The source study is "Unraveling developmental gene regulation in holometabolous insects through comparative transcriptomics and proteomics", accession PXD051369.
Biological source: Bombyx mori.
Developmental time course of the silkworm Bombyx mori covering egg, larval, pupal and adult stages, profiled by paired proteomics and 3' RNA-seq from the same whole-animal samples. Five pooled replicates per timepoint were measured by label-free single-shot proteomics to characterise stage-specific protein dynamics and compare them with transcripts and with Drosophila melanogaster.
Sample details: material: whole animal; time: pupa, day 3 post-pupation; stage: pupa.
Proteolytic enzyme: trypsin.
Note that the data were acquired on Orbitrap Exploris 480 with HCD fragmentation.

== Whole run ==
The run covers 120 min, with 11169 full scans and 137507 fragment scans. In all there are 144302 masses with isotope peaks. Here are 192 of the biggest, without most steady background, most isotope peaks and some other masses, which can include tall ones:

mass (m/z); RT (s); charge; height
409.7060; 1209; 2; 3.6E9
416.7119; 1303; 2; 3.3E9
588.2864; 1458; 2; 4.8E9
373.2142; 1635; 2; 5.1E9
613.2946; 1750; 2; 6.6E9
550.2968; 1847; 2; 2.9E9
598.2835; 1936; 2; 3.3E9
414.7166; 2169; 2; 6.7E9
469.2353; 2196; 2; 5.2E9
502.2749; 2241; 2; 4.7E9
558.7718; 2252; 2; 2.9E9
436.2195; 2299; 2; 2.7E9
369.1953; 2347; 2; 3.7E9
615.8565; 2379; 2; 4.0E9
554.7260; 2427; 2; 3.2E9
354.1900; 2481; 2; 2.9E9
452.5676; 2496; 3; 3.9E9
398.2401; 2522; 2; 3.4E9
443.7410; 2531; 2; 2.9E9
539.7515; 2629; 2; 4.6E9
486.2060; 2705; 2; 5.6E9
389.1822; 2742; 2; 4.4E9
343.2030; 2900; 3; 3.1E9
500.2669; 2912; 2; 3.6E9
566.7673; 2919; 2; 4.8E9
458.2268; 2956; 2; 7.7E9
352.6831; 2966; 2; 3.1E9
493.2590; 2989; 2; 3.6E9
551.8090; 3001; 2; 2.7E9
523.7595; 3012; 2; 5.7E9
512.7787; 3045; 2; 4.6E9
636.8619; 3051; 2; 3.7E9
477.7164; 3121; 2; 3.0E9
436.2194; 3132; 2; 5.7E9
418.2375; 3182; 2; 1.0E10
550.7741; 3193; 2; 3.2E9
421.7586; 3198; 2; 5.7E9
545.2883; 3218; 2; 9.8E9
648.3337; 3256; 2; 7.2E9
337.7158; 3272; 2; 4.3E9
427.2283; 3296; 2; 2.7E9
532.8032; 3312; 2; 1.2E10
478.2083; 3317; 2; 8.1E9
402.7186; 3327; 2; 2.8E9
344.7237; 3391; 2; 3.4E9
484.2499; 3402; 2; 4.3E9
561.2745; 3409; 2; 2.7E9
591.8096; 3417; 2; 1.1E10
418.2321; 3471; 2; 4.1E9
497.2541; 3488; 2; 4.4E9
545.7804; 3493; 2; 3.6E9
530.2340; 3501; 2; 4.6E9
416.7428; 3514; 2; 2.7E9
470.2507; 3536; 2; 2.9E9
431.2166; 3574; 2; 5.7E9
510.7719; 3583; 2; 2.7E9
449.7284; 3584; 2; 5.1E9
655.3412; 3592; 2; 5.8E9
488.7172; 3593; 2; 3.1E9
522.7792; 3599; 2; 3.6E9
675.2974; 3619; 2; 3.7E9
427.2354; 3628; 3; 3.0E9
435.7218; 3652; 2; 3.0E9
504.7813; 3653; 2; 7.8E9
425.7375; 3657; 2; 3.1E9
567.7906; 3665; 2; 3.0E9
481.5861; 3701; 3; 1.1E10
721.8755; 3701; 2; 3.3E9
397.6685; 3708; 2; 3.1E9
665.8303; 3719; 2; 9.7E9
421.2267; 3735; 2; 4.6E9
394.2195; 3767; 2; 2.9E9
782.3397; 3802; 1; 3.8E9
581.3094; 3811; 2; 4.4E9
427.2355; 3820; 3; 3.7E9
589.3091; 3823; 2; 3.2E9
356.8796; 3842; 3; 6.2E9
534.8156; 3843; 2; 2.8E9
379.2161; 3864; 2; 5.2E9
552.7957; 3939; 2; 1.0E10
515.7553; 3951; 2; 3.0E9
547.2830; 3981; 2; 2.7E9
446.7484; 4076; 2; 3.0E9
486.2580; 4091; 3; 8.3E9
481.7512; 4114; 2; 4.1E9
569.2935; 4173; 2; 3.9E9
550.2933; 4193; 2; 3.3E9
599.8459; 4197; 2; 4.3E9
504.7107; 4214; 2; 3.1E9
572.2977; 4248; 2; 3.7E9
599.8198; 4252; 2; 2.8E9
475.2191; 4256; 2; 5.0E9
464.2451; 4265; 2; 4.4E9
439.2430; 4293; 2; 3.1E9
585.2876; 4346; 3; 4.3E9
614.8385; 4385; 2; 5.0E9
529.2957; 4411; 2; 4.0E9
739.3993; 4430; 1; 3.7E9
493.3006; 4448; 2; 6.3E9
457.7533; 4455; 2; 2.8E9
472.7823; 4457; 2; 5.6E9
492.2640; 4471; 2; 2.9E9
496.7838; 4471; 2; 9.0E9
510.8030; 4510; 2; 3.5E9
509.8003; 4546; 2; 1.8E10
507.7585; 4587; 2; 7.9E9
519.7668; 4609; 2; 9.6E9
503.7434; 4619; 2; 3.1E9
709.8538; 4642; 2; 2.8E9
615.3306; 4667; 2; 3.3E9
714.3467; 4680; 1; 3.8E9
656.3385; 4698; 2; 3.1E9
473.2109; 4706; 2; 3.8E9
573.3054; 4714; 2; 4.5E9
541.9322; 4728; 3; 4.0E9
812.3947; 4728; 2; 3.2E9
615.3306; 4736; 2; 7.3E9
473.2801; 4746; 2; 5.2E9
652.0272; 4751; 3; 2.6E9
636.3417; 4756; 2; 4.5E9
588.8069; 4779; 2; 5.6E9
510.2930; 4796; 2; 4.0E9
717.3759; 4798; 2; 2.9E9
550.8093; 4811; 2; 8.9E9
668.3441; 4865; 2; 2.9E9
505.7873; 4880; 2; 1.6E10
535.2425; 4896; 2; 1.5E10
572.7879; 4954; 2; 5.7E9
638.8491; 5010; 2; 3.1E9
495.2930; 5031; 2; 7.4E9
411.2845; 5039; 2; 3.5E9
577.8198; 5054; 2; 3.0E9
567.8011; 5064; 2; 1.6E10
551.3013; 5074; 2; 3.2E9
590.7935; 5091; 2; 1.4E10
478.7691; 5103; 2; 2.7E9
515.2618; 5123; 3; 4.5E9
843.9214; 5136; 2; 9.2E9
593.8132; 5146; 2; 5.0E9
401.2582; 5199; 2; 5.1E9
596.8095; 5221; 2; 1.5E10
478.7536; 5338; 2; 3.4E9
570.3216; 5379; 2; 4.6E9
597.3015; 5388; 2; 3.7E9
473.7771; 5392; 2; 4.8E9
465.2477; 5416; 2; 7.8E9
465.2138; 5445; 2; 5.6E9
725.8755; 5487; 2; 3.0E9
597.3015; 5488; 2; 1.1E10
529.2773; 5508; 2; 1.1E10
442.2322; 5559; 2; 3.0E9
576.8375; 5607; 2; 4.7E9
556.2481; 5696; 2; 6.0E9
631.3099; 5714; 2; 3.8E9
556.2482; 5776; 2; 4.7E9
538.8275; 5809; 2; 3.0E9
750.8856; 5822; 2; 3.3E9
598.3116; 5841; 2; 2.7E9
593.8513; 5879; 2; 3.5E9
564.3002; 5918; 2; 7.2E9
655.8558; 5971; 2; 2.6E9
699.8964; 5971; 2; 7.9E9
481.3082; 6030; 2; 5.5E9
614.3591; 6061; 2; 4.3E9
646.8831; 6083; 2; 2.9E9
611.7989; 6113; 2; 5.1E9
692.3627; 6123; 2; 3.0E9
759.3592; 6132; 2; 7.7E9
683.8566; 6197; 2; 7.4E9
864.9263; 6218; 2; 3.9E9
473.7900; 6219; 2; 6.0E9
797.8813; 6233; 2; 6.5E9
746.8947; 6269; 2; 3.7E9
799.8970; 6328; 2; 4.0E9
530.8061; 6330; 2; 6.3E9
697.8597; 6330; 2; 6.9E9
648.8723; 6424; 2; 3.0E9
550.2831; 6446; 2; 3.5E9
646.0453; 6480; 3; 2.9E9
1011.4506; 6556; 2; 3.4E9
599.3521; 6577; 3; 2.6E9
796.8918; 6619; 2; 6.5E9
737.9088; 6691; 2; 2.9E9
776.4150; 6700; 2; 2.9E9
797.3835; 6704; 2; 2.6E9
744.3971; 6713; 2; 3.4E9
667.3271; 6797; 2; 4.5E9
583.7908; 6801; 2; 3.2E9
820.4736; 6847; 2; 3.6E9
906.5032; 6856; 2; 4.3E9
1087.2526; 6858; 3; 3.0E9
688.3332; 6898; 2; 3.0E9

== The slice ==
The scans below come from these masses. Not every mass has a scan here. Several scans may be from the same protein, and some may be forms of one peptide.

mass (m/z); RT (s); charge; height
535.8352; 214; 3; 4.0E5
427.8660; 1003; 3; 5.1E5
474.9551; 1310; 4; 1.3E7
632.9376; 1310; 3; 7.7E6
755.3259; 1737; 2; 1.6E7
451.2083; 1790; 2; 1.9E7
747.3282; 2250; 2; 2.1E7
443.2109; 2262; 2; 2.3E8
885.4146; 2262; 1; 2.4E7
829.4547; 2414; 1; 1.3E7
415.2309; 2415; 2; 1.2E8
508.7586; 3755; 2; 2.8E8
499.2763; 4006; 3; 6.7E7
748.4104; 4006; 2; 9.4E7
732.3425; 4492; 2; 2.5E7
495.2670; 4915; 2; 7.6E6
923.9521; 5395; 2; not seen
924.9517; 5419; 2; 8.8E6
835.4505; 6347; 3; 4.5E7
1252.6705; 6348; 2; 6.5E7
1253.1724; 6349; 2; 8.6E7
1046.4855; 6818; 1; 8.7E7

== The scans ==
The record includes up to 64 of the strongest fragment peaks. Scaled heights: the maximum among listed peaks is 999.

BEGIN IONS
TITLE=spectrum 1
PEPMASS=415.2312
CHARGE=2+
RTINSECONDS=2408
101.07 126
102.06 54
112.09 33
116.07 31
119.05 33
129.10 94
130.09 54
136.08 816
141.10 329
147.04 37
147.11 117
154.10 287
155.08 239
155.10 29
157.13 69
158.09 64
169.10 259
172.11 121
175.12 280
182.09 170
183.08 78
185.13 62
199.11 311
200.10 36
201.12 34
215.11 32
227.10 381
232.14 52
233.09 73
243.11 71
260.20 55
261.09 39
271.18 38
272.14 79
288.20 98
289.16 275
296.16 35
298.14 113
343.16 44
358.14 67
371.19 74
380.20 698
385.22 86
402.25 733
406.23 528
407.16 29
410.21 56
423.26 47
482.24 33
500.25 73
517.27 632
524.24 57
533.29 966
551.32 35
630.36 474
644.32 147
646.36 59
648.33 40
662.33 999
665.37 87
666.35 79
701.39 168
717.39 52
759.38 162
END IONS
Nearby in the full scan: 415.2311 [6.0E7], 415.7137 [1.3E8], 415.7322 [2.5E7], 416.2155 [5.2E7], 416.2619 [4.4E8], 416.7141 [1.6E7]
Matched peaks: {"101.07": "a(1)", "112.09": "imm(R-NH3)", "158.09": "y(1)-NH3", "172.11": "a(2)", "175.12": "y(1)", "182.09": "b(2)-H2O", "183.08": "b(2)-NH3", "200.10": "b(2)", "271.18": "y(2)-NH3", "288.20": "y(2)", "296.16": "b(3)-NH3", "343.16": "int LDN", "385.22": "y(3)-NH3", "402.25": "y(3)", "406.23": "parent-H2O++", "410.21": "b(4)-H2O", "500.25": "y(4)-NH3", "517.27": "y(4)", "524.24": "b(5)-H2O", "630.36": "y(5)", "701.39": "y(6)"}
Interpretation: QALDNLR, probability 0.98
Source protein: Uncharacterized protein (101738412, A0A8R1WKD7)

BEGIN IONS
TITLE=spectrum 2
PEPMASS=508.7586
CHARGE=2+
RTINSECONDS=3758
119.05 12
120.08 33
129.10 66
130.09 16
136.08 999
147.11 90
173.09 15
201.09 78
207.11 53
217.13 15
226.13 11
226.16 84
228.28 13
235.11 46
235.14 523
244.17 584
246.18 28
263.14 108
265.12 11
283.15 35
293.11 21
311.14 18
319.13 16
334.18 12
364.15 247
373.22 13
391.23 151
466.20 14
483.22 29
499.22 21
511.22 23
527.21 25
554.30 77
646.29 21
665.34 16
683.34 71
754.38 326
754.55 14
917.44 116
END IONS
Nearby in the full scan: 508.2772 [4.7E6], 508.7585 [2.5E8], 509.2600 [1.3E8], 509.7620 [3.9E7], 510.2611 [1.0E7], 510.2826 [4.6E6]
Matched peaks: {"120.08": "imm(F)", "129.10": "y(1)-H2O", "130.09": "y(1)-NH3", "136.08": "imm(Y)", "147.11": "y(1)", "173.09": "int AE-CO", "201.09": "int AE", "207.11": "int YA-CO", "226.16": "y(2)-H2O", "235.11": "int YA", "235.14": "a(2)", "244.17": "y(2)", "263.14": "b(2)", "265.12": "int EY-CO", "283.15": "int YF-CO", "293.11": "int EY", "311.14": "int YF", "334.18": "b(3)", "364.15": "int YAE", "373.22": "y(3)-H2O", "391.23": "y(3)", "511.22": "int AEYF", "527.21": "int YAEY", "554.30": "y(4)", "665.34": "y(5)-H2O", "683.34": "y(5)", "754.38": "y(6)", "917.44": "y(7)"}
Interpretation: VYAEYFPK, probability 0.99
Source protein: Uncharacterized protein (101738412, A0A8R1WKD7)

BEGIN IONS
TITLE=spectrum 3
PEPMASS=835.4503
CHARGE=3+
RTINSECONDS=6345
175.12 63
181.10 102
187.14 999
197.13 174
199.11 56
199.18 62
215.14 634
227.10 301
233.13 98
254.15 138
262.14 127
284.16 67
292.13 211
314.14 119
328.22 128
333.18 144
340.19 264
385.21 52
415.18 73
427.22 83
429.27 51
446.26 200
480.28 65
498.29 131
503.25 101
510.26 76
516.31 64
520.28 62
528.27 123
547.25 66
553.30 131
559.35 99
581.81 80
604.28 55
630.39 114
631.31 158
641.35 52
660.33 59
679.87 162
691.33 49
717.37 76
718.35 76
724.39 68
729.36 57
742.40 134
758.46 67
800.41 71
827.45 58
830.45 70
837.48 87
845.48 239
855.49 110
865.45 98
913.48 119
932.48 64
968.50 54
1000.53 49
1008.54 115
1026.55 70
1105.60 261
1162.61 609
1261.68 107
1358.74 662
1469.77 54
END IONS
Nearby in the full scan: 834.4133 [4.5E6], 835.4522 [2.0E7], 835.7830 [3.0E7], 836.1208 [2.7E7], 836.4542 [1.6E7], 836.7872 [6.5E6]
Matched peaks: {"187.14": "a(2)", "197.13": "b(2)-H2O", "199.11": "int PE-CO", "215.14": "b(2)", "227.10": "int PE", "254.15": "int PVG", "262.14": "y(2)", "292.13": "int YQ", "314.14": "int SPE", "328.22": "b(3)", "333.18": "y(3)", "340.19": "int PEI", "415.18": "int TSPE", "427.22": "int SPEI", "429.27": "b(4)", "446.26": "y(4)", "498.29": "b(5)-H2O", "503.25": "int PEIY", "516.31": "b(5)", "547.25": "int PYSQA", "553.30": "y(10)++", "559.35": "y(5)", "581.81": "y(11)++", "630.39": "y(6)", "660.33": "int PYSQAI", "679.87": "y(13)++", "724.39": "b(7)-H2O", "742.40": "b(7)", "758.46": "y(7)", "827.45": "y(8)-H2O", "837.48": "b(8)-H2O", "845.48": "y(8)", "855.49": "b(8)", "1000.53": "b(9)-H2O", "1008.54": "y(9)", "1105.60": "y(10)", "1162.61": "y(11)", "1261.68": "y(12)", "1358.74": "y(13)", "1469.77": "y(14)-NH3"}
Interpretation: TIITSPEIYQPVGPYSQAILADK, probability 0.99
Source protein: Uncharacterized protein (101738412, A0A8R1WKD7)

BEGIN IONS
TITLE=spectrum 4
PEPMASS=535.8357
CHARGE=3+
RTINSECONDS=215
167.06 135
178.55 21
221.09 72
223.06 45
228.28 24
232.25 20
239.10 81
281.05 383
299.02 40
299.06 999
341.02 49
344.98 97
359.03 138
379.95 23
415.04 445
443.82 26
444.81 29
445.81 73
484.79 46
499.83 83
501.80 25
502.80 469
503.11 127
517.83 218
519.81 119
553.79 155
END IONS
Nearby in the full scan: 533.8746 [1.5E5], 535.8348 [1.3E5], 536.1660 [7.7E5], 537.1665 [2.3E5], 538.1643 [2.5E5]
Matched peaks: none
Interpretation: unknown

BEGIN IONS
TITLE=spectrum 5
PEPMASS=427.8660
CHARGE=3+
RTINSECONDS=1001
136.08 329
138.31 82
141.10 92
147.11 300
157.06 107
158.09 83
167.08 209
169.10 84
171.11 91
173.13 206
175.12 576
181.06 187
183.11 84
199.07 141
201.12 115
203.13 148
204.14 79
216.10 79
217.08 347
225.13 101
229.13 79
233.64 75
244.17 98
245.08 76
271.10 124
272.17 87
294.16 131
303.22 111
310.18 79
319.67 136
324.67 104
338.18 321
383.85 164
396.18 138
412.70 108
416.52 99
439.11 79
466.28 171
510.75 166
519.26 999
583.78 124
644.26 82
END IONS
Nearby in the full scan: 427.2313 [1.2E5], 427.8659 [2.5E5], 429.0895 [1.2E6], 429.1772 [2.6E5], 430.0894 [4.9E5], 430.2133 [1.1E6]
Matched peaks: {"136.08": "imm(Y)", "158.09": "y(1)-NH3", "175.12": "y(1)", "217.08": "a(2)", "225.13": "y(3)-NH3++", "233.64": "y(3)++", "245.08": "b(2)", "319.67": "y(5)++", "338.18": "y(2)", "412.70": "y(7)++", "466.28": "y(3)", "510.75": "y(9)-NH3++", "519.26": "y(9)++", "583.78": "y(10)++", "644.26": "b(6)"}
Interpretation: DEGRGEGDKYR, probability 0.99
Source protein: SHSP domain-containing protein (A0A8R1WFK8)

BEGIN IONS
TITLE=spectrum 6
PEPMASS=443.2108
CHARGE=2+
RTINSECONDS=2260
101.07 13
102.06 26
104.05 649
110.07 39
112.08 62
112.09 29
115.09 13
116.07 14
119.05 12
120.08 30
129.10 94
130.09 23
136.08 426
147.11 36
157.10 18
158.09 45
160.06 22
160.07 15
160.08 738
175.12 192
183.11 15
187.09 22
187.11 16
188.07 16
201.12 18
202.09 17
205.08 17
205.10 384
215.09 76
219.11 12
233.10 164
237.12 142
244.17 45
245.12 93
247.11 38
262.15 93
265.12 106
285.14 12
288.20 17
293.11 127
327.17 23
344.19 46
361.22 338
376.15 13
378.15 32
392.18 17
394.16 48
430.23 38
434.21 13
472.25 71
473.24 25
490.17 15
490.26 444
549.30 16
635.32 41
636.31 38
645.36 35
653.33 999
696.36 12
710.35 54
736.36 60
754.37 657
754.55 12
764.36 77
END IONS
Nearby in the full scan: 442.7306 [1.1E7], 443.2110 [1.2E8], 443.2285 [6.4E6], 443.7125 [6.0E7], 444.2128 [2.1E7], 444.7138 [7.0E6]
Matched peaks: {"102.06": "imm(E)", "104.05": "imm(M)", "112.09": "imm(R-NH3)", "136.08": "imm(Y)", "158.09": "y(1)-NH3", "175.12": "y(1)", "187.11": "int VS", "205.10": "a(2)", "215.09": "b(2)-H2O", "233.10": "b(2)", "237.12": "y(4)-NH3++", "245.12": "y(2)-NH3", "247.11": "int TY-H2O", "262.15": "y(2)", "265.12": "int TY", "293.11": "int YE", "327.17": "y(5)++", "344.19": "y(3)-NH3", "361.22": "y(3)", "376.15": "int TYE-H2O", "378.15": "b(3)-H2O", "392.18": "int YEV", "394.16": "int TYE", "472.25": "y(4)-H2O", "490.26": "y(4)", "635.32": "y(5)-H2O", "653.33": "y(5)", "736.36": "y(6)-H2O", "754.37": "y(6)"}
Interpretation: MTYEVSR, probability 0.95
Source protein: Uncharacterized protein (101738412, A0A8R1WKD7)

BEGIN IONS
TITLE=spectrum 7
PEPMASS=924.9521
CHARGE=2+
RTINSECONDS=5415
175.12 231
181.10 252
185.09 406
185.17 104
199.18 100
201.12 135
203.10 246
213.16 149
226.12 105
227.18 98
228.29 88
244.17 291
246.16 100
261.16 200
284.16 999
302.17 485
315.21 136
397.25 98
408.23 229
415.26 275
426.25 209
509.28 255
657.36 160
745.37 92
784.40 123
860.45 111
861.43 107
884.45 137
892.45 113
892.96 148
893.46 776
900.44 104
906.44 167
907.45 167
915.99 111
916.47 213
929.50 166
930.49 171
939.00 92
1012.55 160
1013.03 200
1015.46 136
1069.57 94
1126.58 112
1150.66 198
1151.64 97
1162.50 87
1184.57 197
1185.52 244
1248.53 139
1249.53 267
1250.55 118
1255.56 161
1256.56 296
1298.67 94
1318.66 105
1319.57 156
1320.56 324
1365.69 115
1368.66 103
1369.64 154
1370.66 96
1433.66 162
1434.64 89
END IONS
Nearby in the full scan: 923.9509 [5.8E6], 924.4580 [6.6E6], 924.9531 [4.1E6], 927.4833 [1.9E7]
Matched peaks: {"185.09": "b(2)-H2O", "203.10": "b(2)", "261.16": "y(2)", "284.16": "b(3)-H2O", "302.17": "b(3)", "397.25": "b(4)-H2O", "408.23": "y(3)", "415.26": "b(4)", "509.28": "y(4)", "784.40": "y(6)", "1248.53": "y(10)", "1255.56": "y(11)-CH4SO", "1256.56": "y(11)-CH4SO iso1", "1319.57": "y(11)", "1320.56": "y(11) iso1"}
Interpretation: TTVLLASM[Oxidation]DDFQTFNK picked at isotope +2, probability 0.99
Source protein: Uncharacterized protein (101738412, A0A8R1WKD7)

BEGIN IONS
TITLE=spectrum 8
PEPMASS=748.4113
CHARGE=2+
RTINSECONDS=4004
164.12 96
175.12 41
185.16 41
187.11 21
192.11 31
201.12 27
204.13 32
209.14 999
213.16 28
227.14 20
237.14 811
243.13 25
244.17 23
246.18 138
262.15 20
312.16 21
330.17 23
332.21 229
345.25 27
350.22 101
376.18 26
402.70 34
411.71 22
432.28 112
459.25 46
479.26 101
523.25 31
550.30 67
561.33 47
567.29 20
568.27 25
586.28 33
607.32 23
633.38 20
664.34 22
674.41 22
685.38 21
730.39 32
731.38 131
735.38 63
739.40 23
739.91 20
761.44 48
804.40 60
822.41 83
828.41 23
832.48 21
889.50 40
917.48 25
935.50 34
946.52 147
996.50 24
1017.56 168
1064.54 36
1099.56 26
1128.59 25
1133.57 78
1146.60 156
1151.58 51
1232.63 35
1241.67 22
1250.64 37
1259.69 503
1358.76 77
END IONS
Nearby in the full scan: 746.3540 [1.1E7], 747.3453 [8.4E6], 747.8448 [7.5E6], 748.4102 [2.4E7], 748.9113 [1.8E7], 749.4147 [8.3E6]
Matched peaks: {"185.16": "int VL-CO", "187.11": "int SV", "201.12": "int SL", "209.14": "a(2)", "213.16": "int VL", "237.14": "b(2)", "243.13": "int LE", "246.18": "y(2)", "312.16": "int SLE-H2O", "330.17": "int SLE", "332.21": "b(3)-H2O", "345.25": "y(3)", "350.22": "b(3)", "402.70": "b(9)-H2O++", "411.71": "b(9)++", "432.28": "y(4)", "459.25": "b(10)-H2O++", "479.26": "b(4)", "550.30": "b(5)", "561.33": "y(5)", "607.32": "b(6)", "664.34": "b(7)", "674.41": "y(6)", "735.38": "b(8)", "739.40": "parent-H2O++", "761.44": "y(7)", "804.40": "b(9)-H2O", "822.41": "b(9)", "832.48": "y(8)", "889.50": "y(9)", "917.48": "b(10)-H2O", "935.50": "b(10)", "946.52": "y(10)", "1017.56": "y(11)", "1064.54": "b(11)", "1128.59": "y(12)-H2O", "1133.57": "b(12)-H2O", "1146.60": "y(12)", "1151.58": "b(12)", "1232.63": "b(13)-H2O", "1241.67": "y(13)-H2O", "1250.64": "b(13)", "1259.69": "y(13)", "1358.76": "y(14)"}
Interpretation: HVLEAGGASLESVVK, probability 0.99
Source protein: Uncharacterized protein (101738412, A0A8R1WKD7)

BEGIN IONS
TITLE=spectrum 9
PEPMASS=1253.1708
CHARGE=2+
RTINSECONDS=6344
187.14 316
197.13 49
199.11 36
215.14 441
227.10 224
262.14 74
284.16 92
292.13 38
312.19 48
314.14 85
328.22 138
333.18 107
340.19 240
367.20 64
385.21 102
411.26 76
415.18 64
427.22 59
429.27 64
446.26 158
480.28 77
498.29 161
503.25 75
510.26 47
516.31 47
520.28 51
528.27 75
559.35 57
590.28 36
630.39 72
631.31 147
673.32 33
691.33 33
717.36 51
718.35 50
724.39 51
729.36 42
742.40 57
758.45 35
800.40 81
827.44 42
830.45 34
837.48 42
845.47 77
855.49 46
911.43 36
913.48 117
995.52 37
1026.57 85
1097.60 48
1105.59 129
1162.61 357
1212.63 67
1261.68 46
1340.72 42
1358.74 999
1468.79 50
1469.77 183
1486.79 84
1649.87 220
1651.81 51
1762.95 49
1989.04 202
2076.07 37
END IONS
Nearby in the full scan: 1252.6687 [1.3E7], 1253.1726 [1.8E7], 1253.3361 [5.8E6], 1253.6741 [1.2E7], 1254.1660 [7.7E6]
Matched peaks: {"187.14": "a(2)", "197.13": "b(2)-H2O", "199.11": "int PE-CO", "215.14": "b(2)", "227.10": "int PE", "262.14": "y(2)", "292.13": "int YQ", "314.14": "int SPE", "328.22": "b(3)", "333.18": "y(3)", "340.19": "int PEI", "411.26": "b(4)-H2O", "415.18": "int TSPE", "427.22": "int SPEI", "429.27": "b(4)", "446.26": "y(4)", "498.29": "b(5)-H2O", "503.25": "int PEIY", "516.31": "b(5)", "559.35": "y(5)", "630.39": "y(6)", "724.39": "b(7)-H2O", "742.40": "b(7)", "758.45": "y(7)", "837.48": "b(8)-H2O", "845.47": "y(8)", "855.49": "b(8)", "1105.59": "y(10)", "1162.61": "y(11)", "1261.68": "y(12)", "1340.72": "y(13)-H2O", "1358.74": "y(13)", "1468.79": "y(14)-H2O", "1469.77": "y(14)-NH3", "1486.79": "y(14)", "1649.87": "y(15)", "1762.95": "y(16)", "1989.04": "y(18)", "2076.07": "y(19)"}
Interpretation: TIITSPEIYQPVGPYSQAILADK picked at isotope +1, probability 0.99
Source protein: Uncharacterized protein (101738412, A0A8R1WKD7)

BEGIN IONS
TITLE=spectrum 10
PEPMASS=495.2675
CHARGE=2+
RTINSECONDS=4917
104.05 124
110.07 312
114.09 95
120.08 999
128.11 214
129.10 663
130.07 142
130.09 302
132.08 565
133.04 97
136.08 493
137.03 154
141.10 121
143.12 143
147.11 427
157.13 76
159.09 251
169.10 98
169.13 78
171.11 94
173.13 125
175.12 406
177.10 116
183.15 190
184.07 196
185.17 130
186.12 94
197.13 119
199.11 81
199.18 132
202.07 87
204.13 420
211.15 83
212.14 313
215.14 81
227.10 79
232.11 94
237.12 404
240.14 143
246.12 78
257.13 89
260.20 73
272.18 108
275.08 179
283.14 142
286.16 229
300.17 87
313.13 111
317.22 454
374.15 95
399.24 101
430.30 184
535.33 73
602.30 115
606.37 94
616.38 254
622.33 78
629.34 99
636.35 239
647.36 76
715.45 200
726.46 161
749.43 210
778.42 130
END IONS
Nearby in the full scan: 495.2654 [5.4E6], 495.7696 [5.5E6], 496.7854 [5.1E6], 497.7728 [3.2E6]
Matched peaks: {"129.10": "y(1)-H2O", "130.09": "y(1)-NH3", "133.04": "imm(C(cam))", "147.11": "y(1)", "159.09": "imm(W)", "186.12": "y(2)-H2O", "204.13": "y(2)", "275.08": "b(2)", "317.22": "y(3)", "374.15": "b(3)", "399.24": "int VWI", "430.30": "y(4)", "616.38": "y(5)", "715.45": "y(6)"}
Interpretation: [Carbamidomethyl]-GC[Carbamidomethyl]VWILGK, probability 0.90
Source protein: Protease inhibitor (A0A8R2AHC9)

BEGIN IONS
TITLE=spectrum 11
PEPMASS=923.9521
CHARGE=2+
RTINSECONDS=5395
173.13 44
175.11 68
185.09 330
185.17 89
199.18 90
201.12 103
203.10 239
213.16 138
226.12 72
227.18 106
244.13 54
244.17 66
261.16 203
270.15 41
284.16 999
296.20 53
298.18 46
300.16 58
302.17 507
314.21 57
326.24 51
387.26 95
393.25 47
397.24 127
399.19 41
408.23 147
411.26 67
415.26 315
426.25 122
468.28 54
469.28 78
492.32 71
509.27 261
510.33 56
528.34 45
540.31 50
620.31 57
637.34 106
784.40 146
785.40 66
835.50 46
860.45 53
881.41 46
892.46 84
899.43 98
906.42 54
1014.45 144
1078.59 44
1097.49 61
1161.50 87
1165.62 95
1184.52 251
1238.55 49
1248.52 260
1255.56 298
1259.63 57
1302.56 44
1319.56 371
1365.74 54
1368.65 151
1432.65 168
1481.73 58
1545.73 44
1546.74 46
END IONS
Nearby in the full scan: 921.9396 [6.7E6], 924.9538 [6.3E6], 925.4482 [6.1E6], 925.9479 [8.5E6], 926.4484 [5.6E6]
Matched peaks: {"173.13": "int TV-CO", "175.11": "a(2)", "185.09": "b(2)-H2O", "185.17": "int VL-CO", "199.18": "int LL-CO", "201.12": "int TV", "203.10": "b(2)", "213.16": "int VL", "227.18": "int LL", "244.13": "y(2)-NH3", "261.16": "y(2)", "284.16": "b(3)-H2O", "296.20": "int TVL-H2O", "302.17": "b(3)", "314.21": "int TVL", "326.24": "int VLL", "387.26": "a(4)", "397.24": "b(4)-H2O", "408.23": "y(3)", "415.26": "b(4)", "509.27": "y(4)", "510.33": "b(5)-H2O", "528.34": "b(5)", "620.31": "y(5)-NH3", "637.34": "y(5)", "784.40": "y(6)", "881.41": "y(7)-H2O", "899.43": "y(7)", "1014.45": "y(8)", "1097.49": "y(9)-CH4SO", "1184.52": "y(10)-CH4SO", "1248.52": "y(10)", "1255.56": "y(11)-CH4SO", "1319.56": "y(11)", "1368.65": "y(12)-CH4SO", "1432.65": "y(12)", "1481.73": "y(13)-CH4SO", "1545.73": "y(13)", "1546.74": "y(13) iso1"}
Interpretation: TTVLLASM[Oxidation]DDFQTFNK, probability 0.99
Source protein: Uncharacterized protein (101738412, A0A8R1WKD7)

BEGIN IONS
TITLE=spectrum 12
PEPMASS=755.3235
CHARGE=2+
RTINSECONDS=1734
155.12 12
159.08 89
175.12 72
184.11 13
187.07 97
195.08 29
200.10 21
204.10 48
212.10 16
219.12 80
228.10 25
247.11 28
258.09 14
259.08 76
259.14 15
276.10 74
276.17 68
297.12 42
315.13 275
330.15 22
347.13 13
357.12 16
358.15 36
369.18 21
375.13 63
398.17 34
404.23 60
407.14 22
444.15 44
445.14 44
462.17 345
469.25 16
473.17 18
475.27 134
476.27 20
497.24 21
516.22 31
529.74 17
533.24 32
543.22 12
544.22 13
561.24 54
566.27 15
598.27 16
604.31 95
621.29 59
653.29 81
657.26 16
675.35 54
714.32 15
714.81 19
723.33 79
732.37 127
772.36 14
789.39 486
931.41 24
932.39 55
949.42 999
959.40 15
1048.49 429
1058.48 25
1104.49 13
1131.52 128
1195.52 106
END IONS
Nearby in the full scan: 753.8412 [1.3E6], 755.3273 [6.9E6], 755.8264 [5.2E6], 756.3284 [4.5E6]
Matched peaks: {"159.08": "a(2)", "175.12": "y(1)", "187.07": "b(2)", "200.10": "int AQ", "219.12": "int M[Oxidation]V-CO", "247.11": "int M[Oxidation]V", "259.14": "y(2)-NH3", "276.10": "int QM[Oxidation]", "276.17": "y(2)", "297.12": "b(3)-H2O", "315.13": "b(3)", "398.17": "b(4)-CH4SO", "404.23": "y(3)", "407.14": "int M[Oxidation]VC[Carbamidomethyl]", "444.15": "b(4)-H2O", "445.14": "b(4)-NH3", "462.17": "b(4)", "475.27": "y(4)", "497.24": "b(5)-CH4SO", "533.24": "a(5)", "543.22": "b(5)-H2O", "561.24": "b(5)", "566.27": "y(11)-CH4SO++", "598.27": "y(11)++", "604.31": "y(5)", "653.29": "y(12)-H2O++", "657.26": "b(6)-CH4SO", "675.35": "y(6)", "723.33": "parent-CH4SO++", "732.37": "y(7)", "772.36": "y(8)-NH3", "789.39": "y(8)", "931.41": "y(9)-H2O", "932.39": "y(9)-NH3", "949.42": "y(9)", "1048.49": "y(10)", "1131.52": "y(11)-CH4SO", "1195.52": "y(11)"}
Interpretation: DAQM[Oxidation]VC[Carbamidomethyl]GGAEAQTR, probability 0.99
Source protein: Uncharacterized protein (101738412, A0A8R1WKD7)

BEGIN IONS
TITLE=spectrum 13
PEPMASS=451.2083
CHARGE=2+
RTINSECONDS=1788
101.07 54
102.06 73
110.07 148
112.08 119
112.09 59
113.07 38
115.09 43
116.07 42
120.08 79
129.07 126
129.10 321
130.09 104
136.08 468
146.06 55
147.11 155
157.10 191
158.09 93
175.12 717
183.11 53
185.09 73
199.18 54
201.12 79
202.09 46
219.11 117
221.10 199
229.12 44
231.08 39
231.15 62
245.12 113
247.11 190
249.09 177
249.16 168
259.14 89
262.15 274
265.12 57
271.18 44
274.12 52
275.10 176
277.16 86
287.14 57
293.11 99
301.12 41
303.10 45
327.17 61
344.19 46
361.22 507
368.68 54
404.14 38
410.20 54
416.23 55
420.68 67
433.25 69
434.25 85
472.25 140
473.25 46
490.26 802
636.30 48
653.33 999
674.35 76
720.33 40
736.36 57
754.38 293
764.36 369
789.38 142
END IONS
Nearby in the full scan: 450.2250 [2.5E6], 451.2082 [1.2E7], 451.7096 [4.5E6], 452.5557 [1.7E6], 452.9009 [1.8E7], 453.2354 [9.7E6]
Compared with scan 6, this peptide measures about 16.00 Da heavier. Recurring here: scan 6's y(1), y(2), y(3), y(4), y(5), y(5)++ and y(6). Moved by the same mass: scan 6's b(2) to 249.09.
Matched peaks: {"102.06": "imm(E)", "112.09": "imm(R-NH3)", "136.08": "imm(Y)", "158.09": "y(1)-NH3", "175.12": "y(1)", "185.09": "b(2)-CH4SO", "201.12": "int EV-CO", "221.10": "a(2)", "229.12": "int EV", "231.08": "b(2)-H2O", "245.12": "y(2)-NH3", "247.11": "int TY-H2O", "249.09": "b(2)", "262.15": "y(2)", "265.12": "int TY", "275.10": "int YE-H2O", "293.11": "int YE", "327.17": "y(5)++", "344.19": "y(3)-NH3", "361.22": "y(3)", "368.68": "y(6)-H2O++", "472.25": "y(4)-H2O", "490.26": "y(4)", "636.30": "y(5)-NH3", "653.33": "y(5)", "736.36": "y(6)-H2O", "754.38": "y(6)"}
Interpretation: M[Oxidation]TYEVSR, probability 0.98
Source protein: Uncharacterized protein (101738412, A0A8R1WKD7)

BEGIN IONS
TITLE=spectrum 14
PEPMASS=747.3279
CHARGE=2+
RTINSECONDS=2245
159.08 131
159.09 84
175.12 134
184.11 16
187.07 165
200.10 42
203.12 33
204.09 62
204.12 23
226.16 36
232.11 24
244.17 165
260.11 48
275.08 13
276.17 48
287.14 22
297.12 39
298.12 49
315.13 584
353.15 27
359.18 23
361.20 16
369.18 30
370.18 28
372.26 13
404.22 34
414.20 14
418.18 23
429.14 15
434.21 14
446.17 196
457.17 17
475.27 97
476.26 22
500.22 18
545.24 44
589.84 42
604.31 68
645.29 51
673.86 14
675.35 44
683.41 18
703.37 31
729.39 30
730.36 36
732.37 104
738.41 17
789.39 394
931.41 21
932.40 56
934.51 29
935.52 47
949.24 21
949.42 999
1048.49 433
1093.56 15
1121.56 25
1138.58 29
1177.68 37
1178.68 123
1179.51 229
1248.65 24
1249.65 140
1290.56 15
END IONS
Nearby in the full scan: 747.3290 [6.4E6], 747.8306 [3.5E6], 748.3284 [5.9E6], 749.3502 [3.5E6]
Relative to scan 12, this peptide measures about 15.99 Da lighter. Recurring here: that scan's y(2), y(3), y(5), y(6), y(7), y(8), y(9) and y(10). Moved by the same mass: that scan's b(4) to 446.17, b(5) to 545.24.
Matched peaks: {"159.08": "a(2)", "175.12": "y(1)", "187.07": "b(2)", "200.10": "int AQ", "232.11": "int QM-CO", "260.11": "int QM", "275.08": "int C[Carbamidomethyl]GG", "276.17": "y(2)", "287.14": "a(3)", "297.12": "b(3)-H2O", "315.13": "b(3)", "404.22": "y(3)", "418.18": "a(4)", "429.14": "b(4)-NH3", "446.17": "b(4)", "545.24": "b(5)", "604.31": "y(5)", "645.29": "y(12)-H2O++", "675.35": "y(6)", "732.37": "y(7)", "789.39": "y(8)", "931.41": "y(9)-H2O", "932.40": "y(9)-NH3", "949.42": "y(9)", "1048.49": "y(10)", "1290.56": "y(12)-NH3"}
Interpretation: DAQMVC[Carbamidomethyl]GGAEAQTR, probability 0.99
Source protein: Uncharacterized protein (101738412, A0A8R1WKD7)

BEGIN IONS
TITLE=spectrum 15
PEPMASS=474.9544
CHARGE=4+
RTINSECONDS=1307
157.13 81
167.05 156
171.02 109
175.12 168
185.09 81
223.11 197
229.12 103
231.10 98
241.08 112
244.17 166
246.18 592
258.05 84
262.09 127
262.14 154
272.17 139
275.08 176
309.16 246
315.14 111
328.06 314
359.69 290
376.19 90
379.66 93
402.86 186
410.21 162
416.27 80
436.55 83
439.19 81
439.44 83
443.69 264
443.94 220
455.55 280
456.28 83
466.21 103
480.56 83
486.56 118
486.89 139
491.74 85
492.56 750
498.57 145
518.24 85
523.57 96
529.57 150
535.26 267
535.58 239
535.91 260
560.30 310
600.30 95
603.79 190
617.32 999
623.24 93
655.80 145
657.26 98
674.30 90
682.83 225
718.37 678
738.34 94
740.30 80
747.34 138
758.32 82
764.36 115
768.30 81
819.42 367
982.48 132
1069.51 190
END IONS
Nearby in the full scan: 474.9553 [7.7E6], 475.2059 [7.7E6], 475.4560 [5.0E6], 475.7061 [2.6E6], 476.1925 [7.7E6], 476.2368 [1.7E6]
Matched peaks: {"244.17": "y(2)", "258.05": "b(2)-NH3", "275.08": "b(2)", "309.16": "y(5)++", "359.69": "y(6)++", "402.86": "y(10)+++", "410.21": "y(7)++", "436.55": "y(11)+++", "455.55": "y(12)+++", "491.74": "y(8)++", "498.57": "y(13)+++", "535.26": "y(9)++", "560.30": "y(4)", "603.79": "y(10)++", "617.32": "y(5)", "682.83": "y(12)++", "718.37": "y(6)", "738.34": "y(13)-H2O++", "747.34": "y(13)++", "819.42": "y(7)", "982.48": "y(8)", "1069.51": "y(9)"}
Interpretation: NC[Carbamidomethyl]EEGTHSYTTGC[Carbamidomethyl]RPK, probability 0.99
Source protein: Protease inhibitor (A0A8R2AHC9)

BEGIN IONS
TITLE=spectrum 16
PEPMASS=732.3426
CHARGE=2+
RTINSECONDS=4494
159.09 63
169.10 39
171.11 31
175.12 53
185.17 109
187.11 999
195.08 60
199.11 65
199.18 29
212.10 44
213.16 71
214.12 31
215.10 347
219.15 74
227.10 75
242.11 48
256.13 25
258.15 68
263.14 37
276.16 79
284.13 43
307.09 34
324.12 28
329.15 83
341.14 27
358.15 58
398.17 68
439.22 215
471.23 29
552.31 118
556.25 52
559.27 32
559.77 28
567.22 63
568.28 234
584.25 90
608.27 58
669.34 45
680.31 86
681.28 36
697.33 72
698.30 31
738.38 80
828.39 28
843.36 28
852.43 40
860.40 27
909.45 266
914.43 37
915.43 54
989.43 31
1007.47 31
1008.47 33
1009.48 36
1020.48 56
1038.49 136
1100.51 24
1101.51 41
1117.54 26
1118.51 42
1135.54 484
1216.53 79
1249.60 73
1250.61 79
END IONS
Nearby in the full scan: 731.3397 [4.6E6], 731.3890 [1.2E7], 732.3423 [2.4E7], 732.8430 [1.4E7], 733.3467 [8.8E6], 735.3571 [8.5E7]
Matched peaks: {"159.09": "imm(W)", "187.11": "a(2)", "199.11": "int PE-CO", "212.10": "int NP", "214.12": "int VN", "215.10": "b(2)", "227.10": "int PE", "258.15": "y(2)-H2O", "276.16": "y(2)", "284.13": "int PEG", "329.15": "b(3)", "358.15": "int GNW", "398.17": "int NPEG", "439.22": "y(3)", "471.23": "int GNWI", "552.31": "y(4)", "559.27": "y(9)-H2O++", "559.77": "y(9)-NH3++", "568.28": "y(9)++", "584.25": "int PEGNW", "697.33": "int PEGNWI", "738.38": "y(5)", "852.43": "y(6)", "909.45": "y(7)", "1007.47": "b(9)-H2O", "1008.47": "b(9)-H2O iso1", "1009.48": "b(9)-H2O iso2", "1020.48": "y(8)-H2O", "1038.49": "y(8)", "1117.54": "y(9)-H2O", "1118.51": "y(9)-NH3", "1135.54": "y(9)", "1249.60": "y(10)", "1250.61": "y(10) iso1"}
Interpretation: DVNPEGNWIYEK, probability 0.99
Source protein: SHSP domain-containing protein (A0A8R1WFK8)

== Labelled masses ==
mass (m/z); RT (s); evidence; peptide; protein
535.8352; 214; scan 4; unlabelled; -
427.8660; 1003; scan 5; DEGRGEGDKYR; SHSP domain-containing protein (A0A8R1WFK8)
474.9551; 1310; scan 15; NC[Carbamidomethyl]EEGTHSYTTGC[Carbamidomethyl]RPK; Protease inhibitor (A0A8R2AHC9)
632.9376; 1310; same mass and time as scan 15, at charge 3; NC[Carbamidomethyl]EEGTHSYTTGC[Carbamidomethyl]RPK; Protease inhibitor (A0A8R2AHC9)
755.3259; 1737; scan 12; DAQM[Oxidation]VC[Carbamidomethyl]GGAEAQTR; Uncharacterized protein (A0A8R1WKD7)
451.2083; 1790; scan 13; M[Oxidation]TYEVSR; Uncharacterized protein (A0A8R1WKD7)
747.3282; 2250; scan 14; DAQMVC[Carbamidomethyl]GGAEAQTR; Uncharacterized protein (A0A8R1WKD7)
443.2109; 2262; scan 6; MTYEVSR; Uncharacterized protein (A0A8R1WKD7)
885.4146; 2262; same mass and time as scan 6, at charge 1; MTYEVSR; Uncharacterized protein (A0A8R1WKD7)
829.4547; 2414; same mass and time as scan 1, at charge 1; QALDNLR; Uncharacterized protein (A0A8R1WKD7)
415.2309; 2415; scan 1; QALDNLR; Uncharacterized protein (A0A8R1WKD7)
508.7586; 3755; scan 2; VYAEYFPK; Uncharacterized protein (A0A8R1WKD7)
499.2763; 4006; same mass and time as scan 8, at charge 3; HVLEAGGASLESVVK; Uncharacterized protein (A0A8R1WKD7)
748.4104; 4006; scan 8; HVLEAGGASLESVVK; Uncharacterized protein (A0A8R1WKD7)
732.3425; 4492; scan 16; DVNPEGNWIYEK; SHSP domain-containing protein (A0A8R1WFK8)
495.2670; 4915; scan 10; [Carbamidomethyl]-GC[Carbamidomethyl]VWILGK; Protease inhibitor (A0A8R2AHC9)
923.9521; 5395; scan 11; TTVLLASM[Oxidation]DDFQTFNK; Uncharacterized protein (A0A8R1WKD7)
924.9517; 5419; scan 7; TTVLLASM[Oxidation]DDFQTFNK picked at isotope +2; Uncharacterized protein (A0A8R1WKD7)
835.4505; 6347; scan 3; TIITSPEIYQPVGPYSQAILADK; Uncharacterized protein (A0A8R1WKD7)
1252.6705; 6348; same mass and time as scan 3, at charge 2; TIITSPEIYQPVGPYSQAILADK; Uncharacterized protein (A0A8R1WKD7)
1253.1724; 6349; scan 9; TIITSPEIYQPVGPYSQAILADK picked at isotope +1; Uncharacterized protein (A0A8R1WKD7)
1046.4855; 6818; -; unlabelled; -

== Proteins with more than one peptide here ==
- Scans 1, 2, 3, 6, 7, 8, 9, 11, 12, 13 and 14: 7 peptides of Uncharacterized protein (101738412, A0A8R1WKD7). These scans cover residues 32-54, 67-126 and 132-138 of its 168 residues.
- Scans 5 and 16: 2 peptides of SHSP domain-containing protein (A0A8R1WFK8). These scans cover residues 76-86 and 128-139 of its 224 residues.
- Scans 10 and 15: 2 peptides of Protease inhibitor (A0A8R2AHC9). These scans cover residues 34-41 and 45-60 of its 107 residues.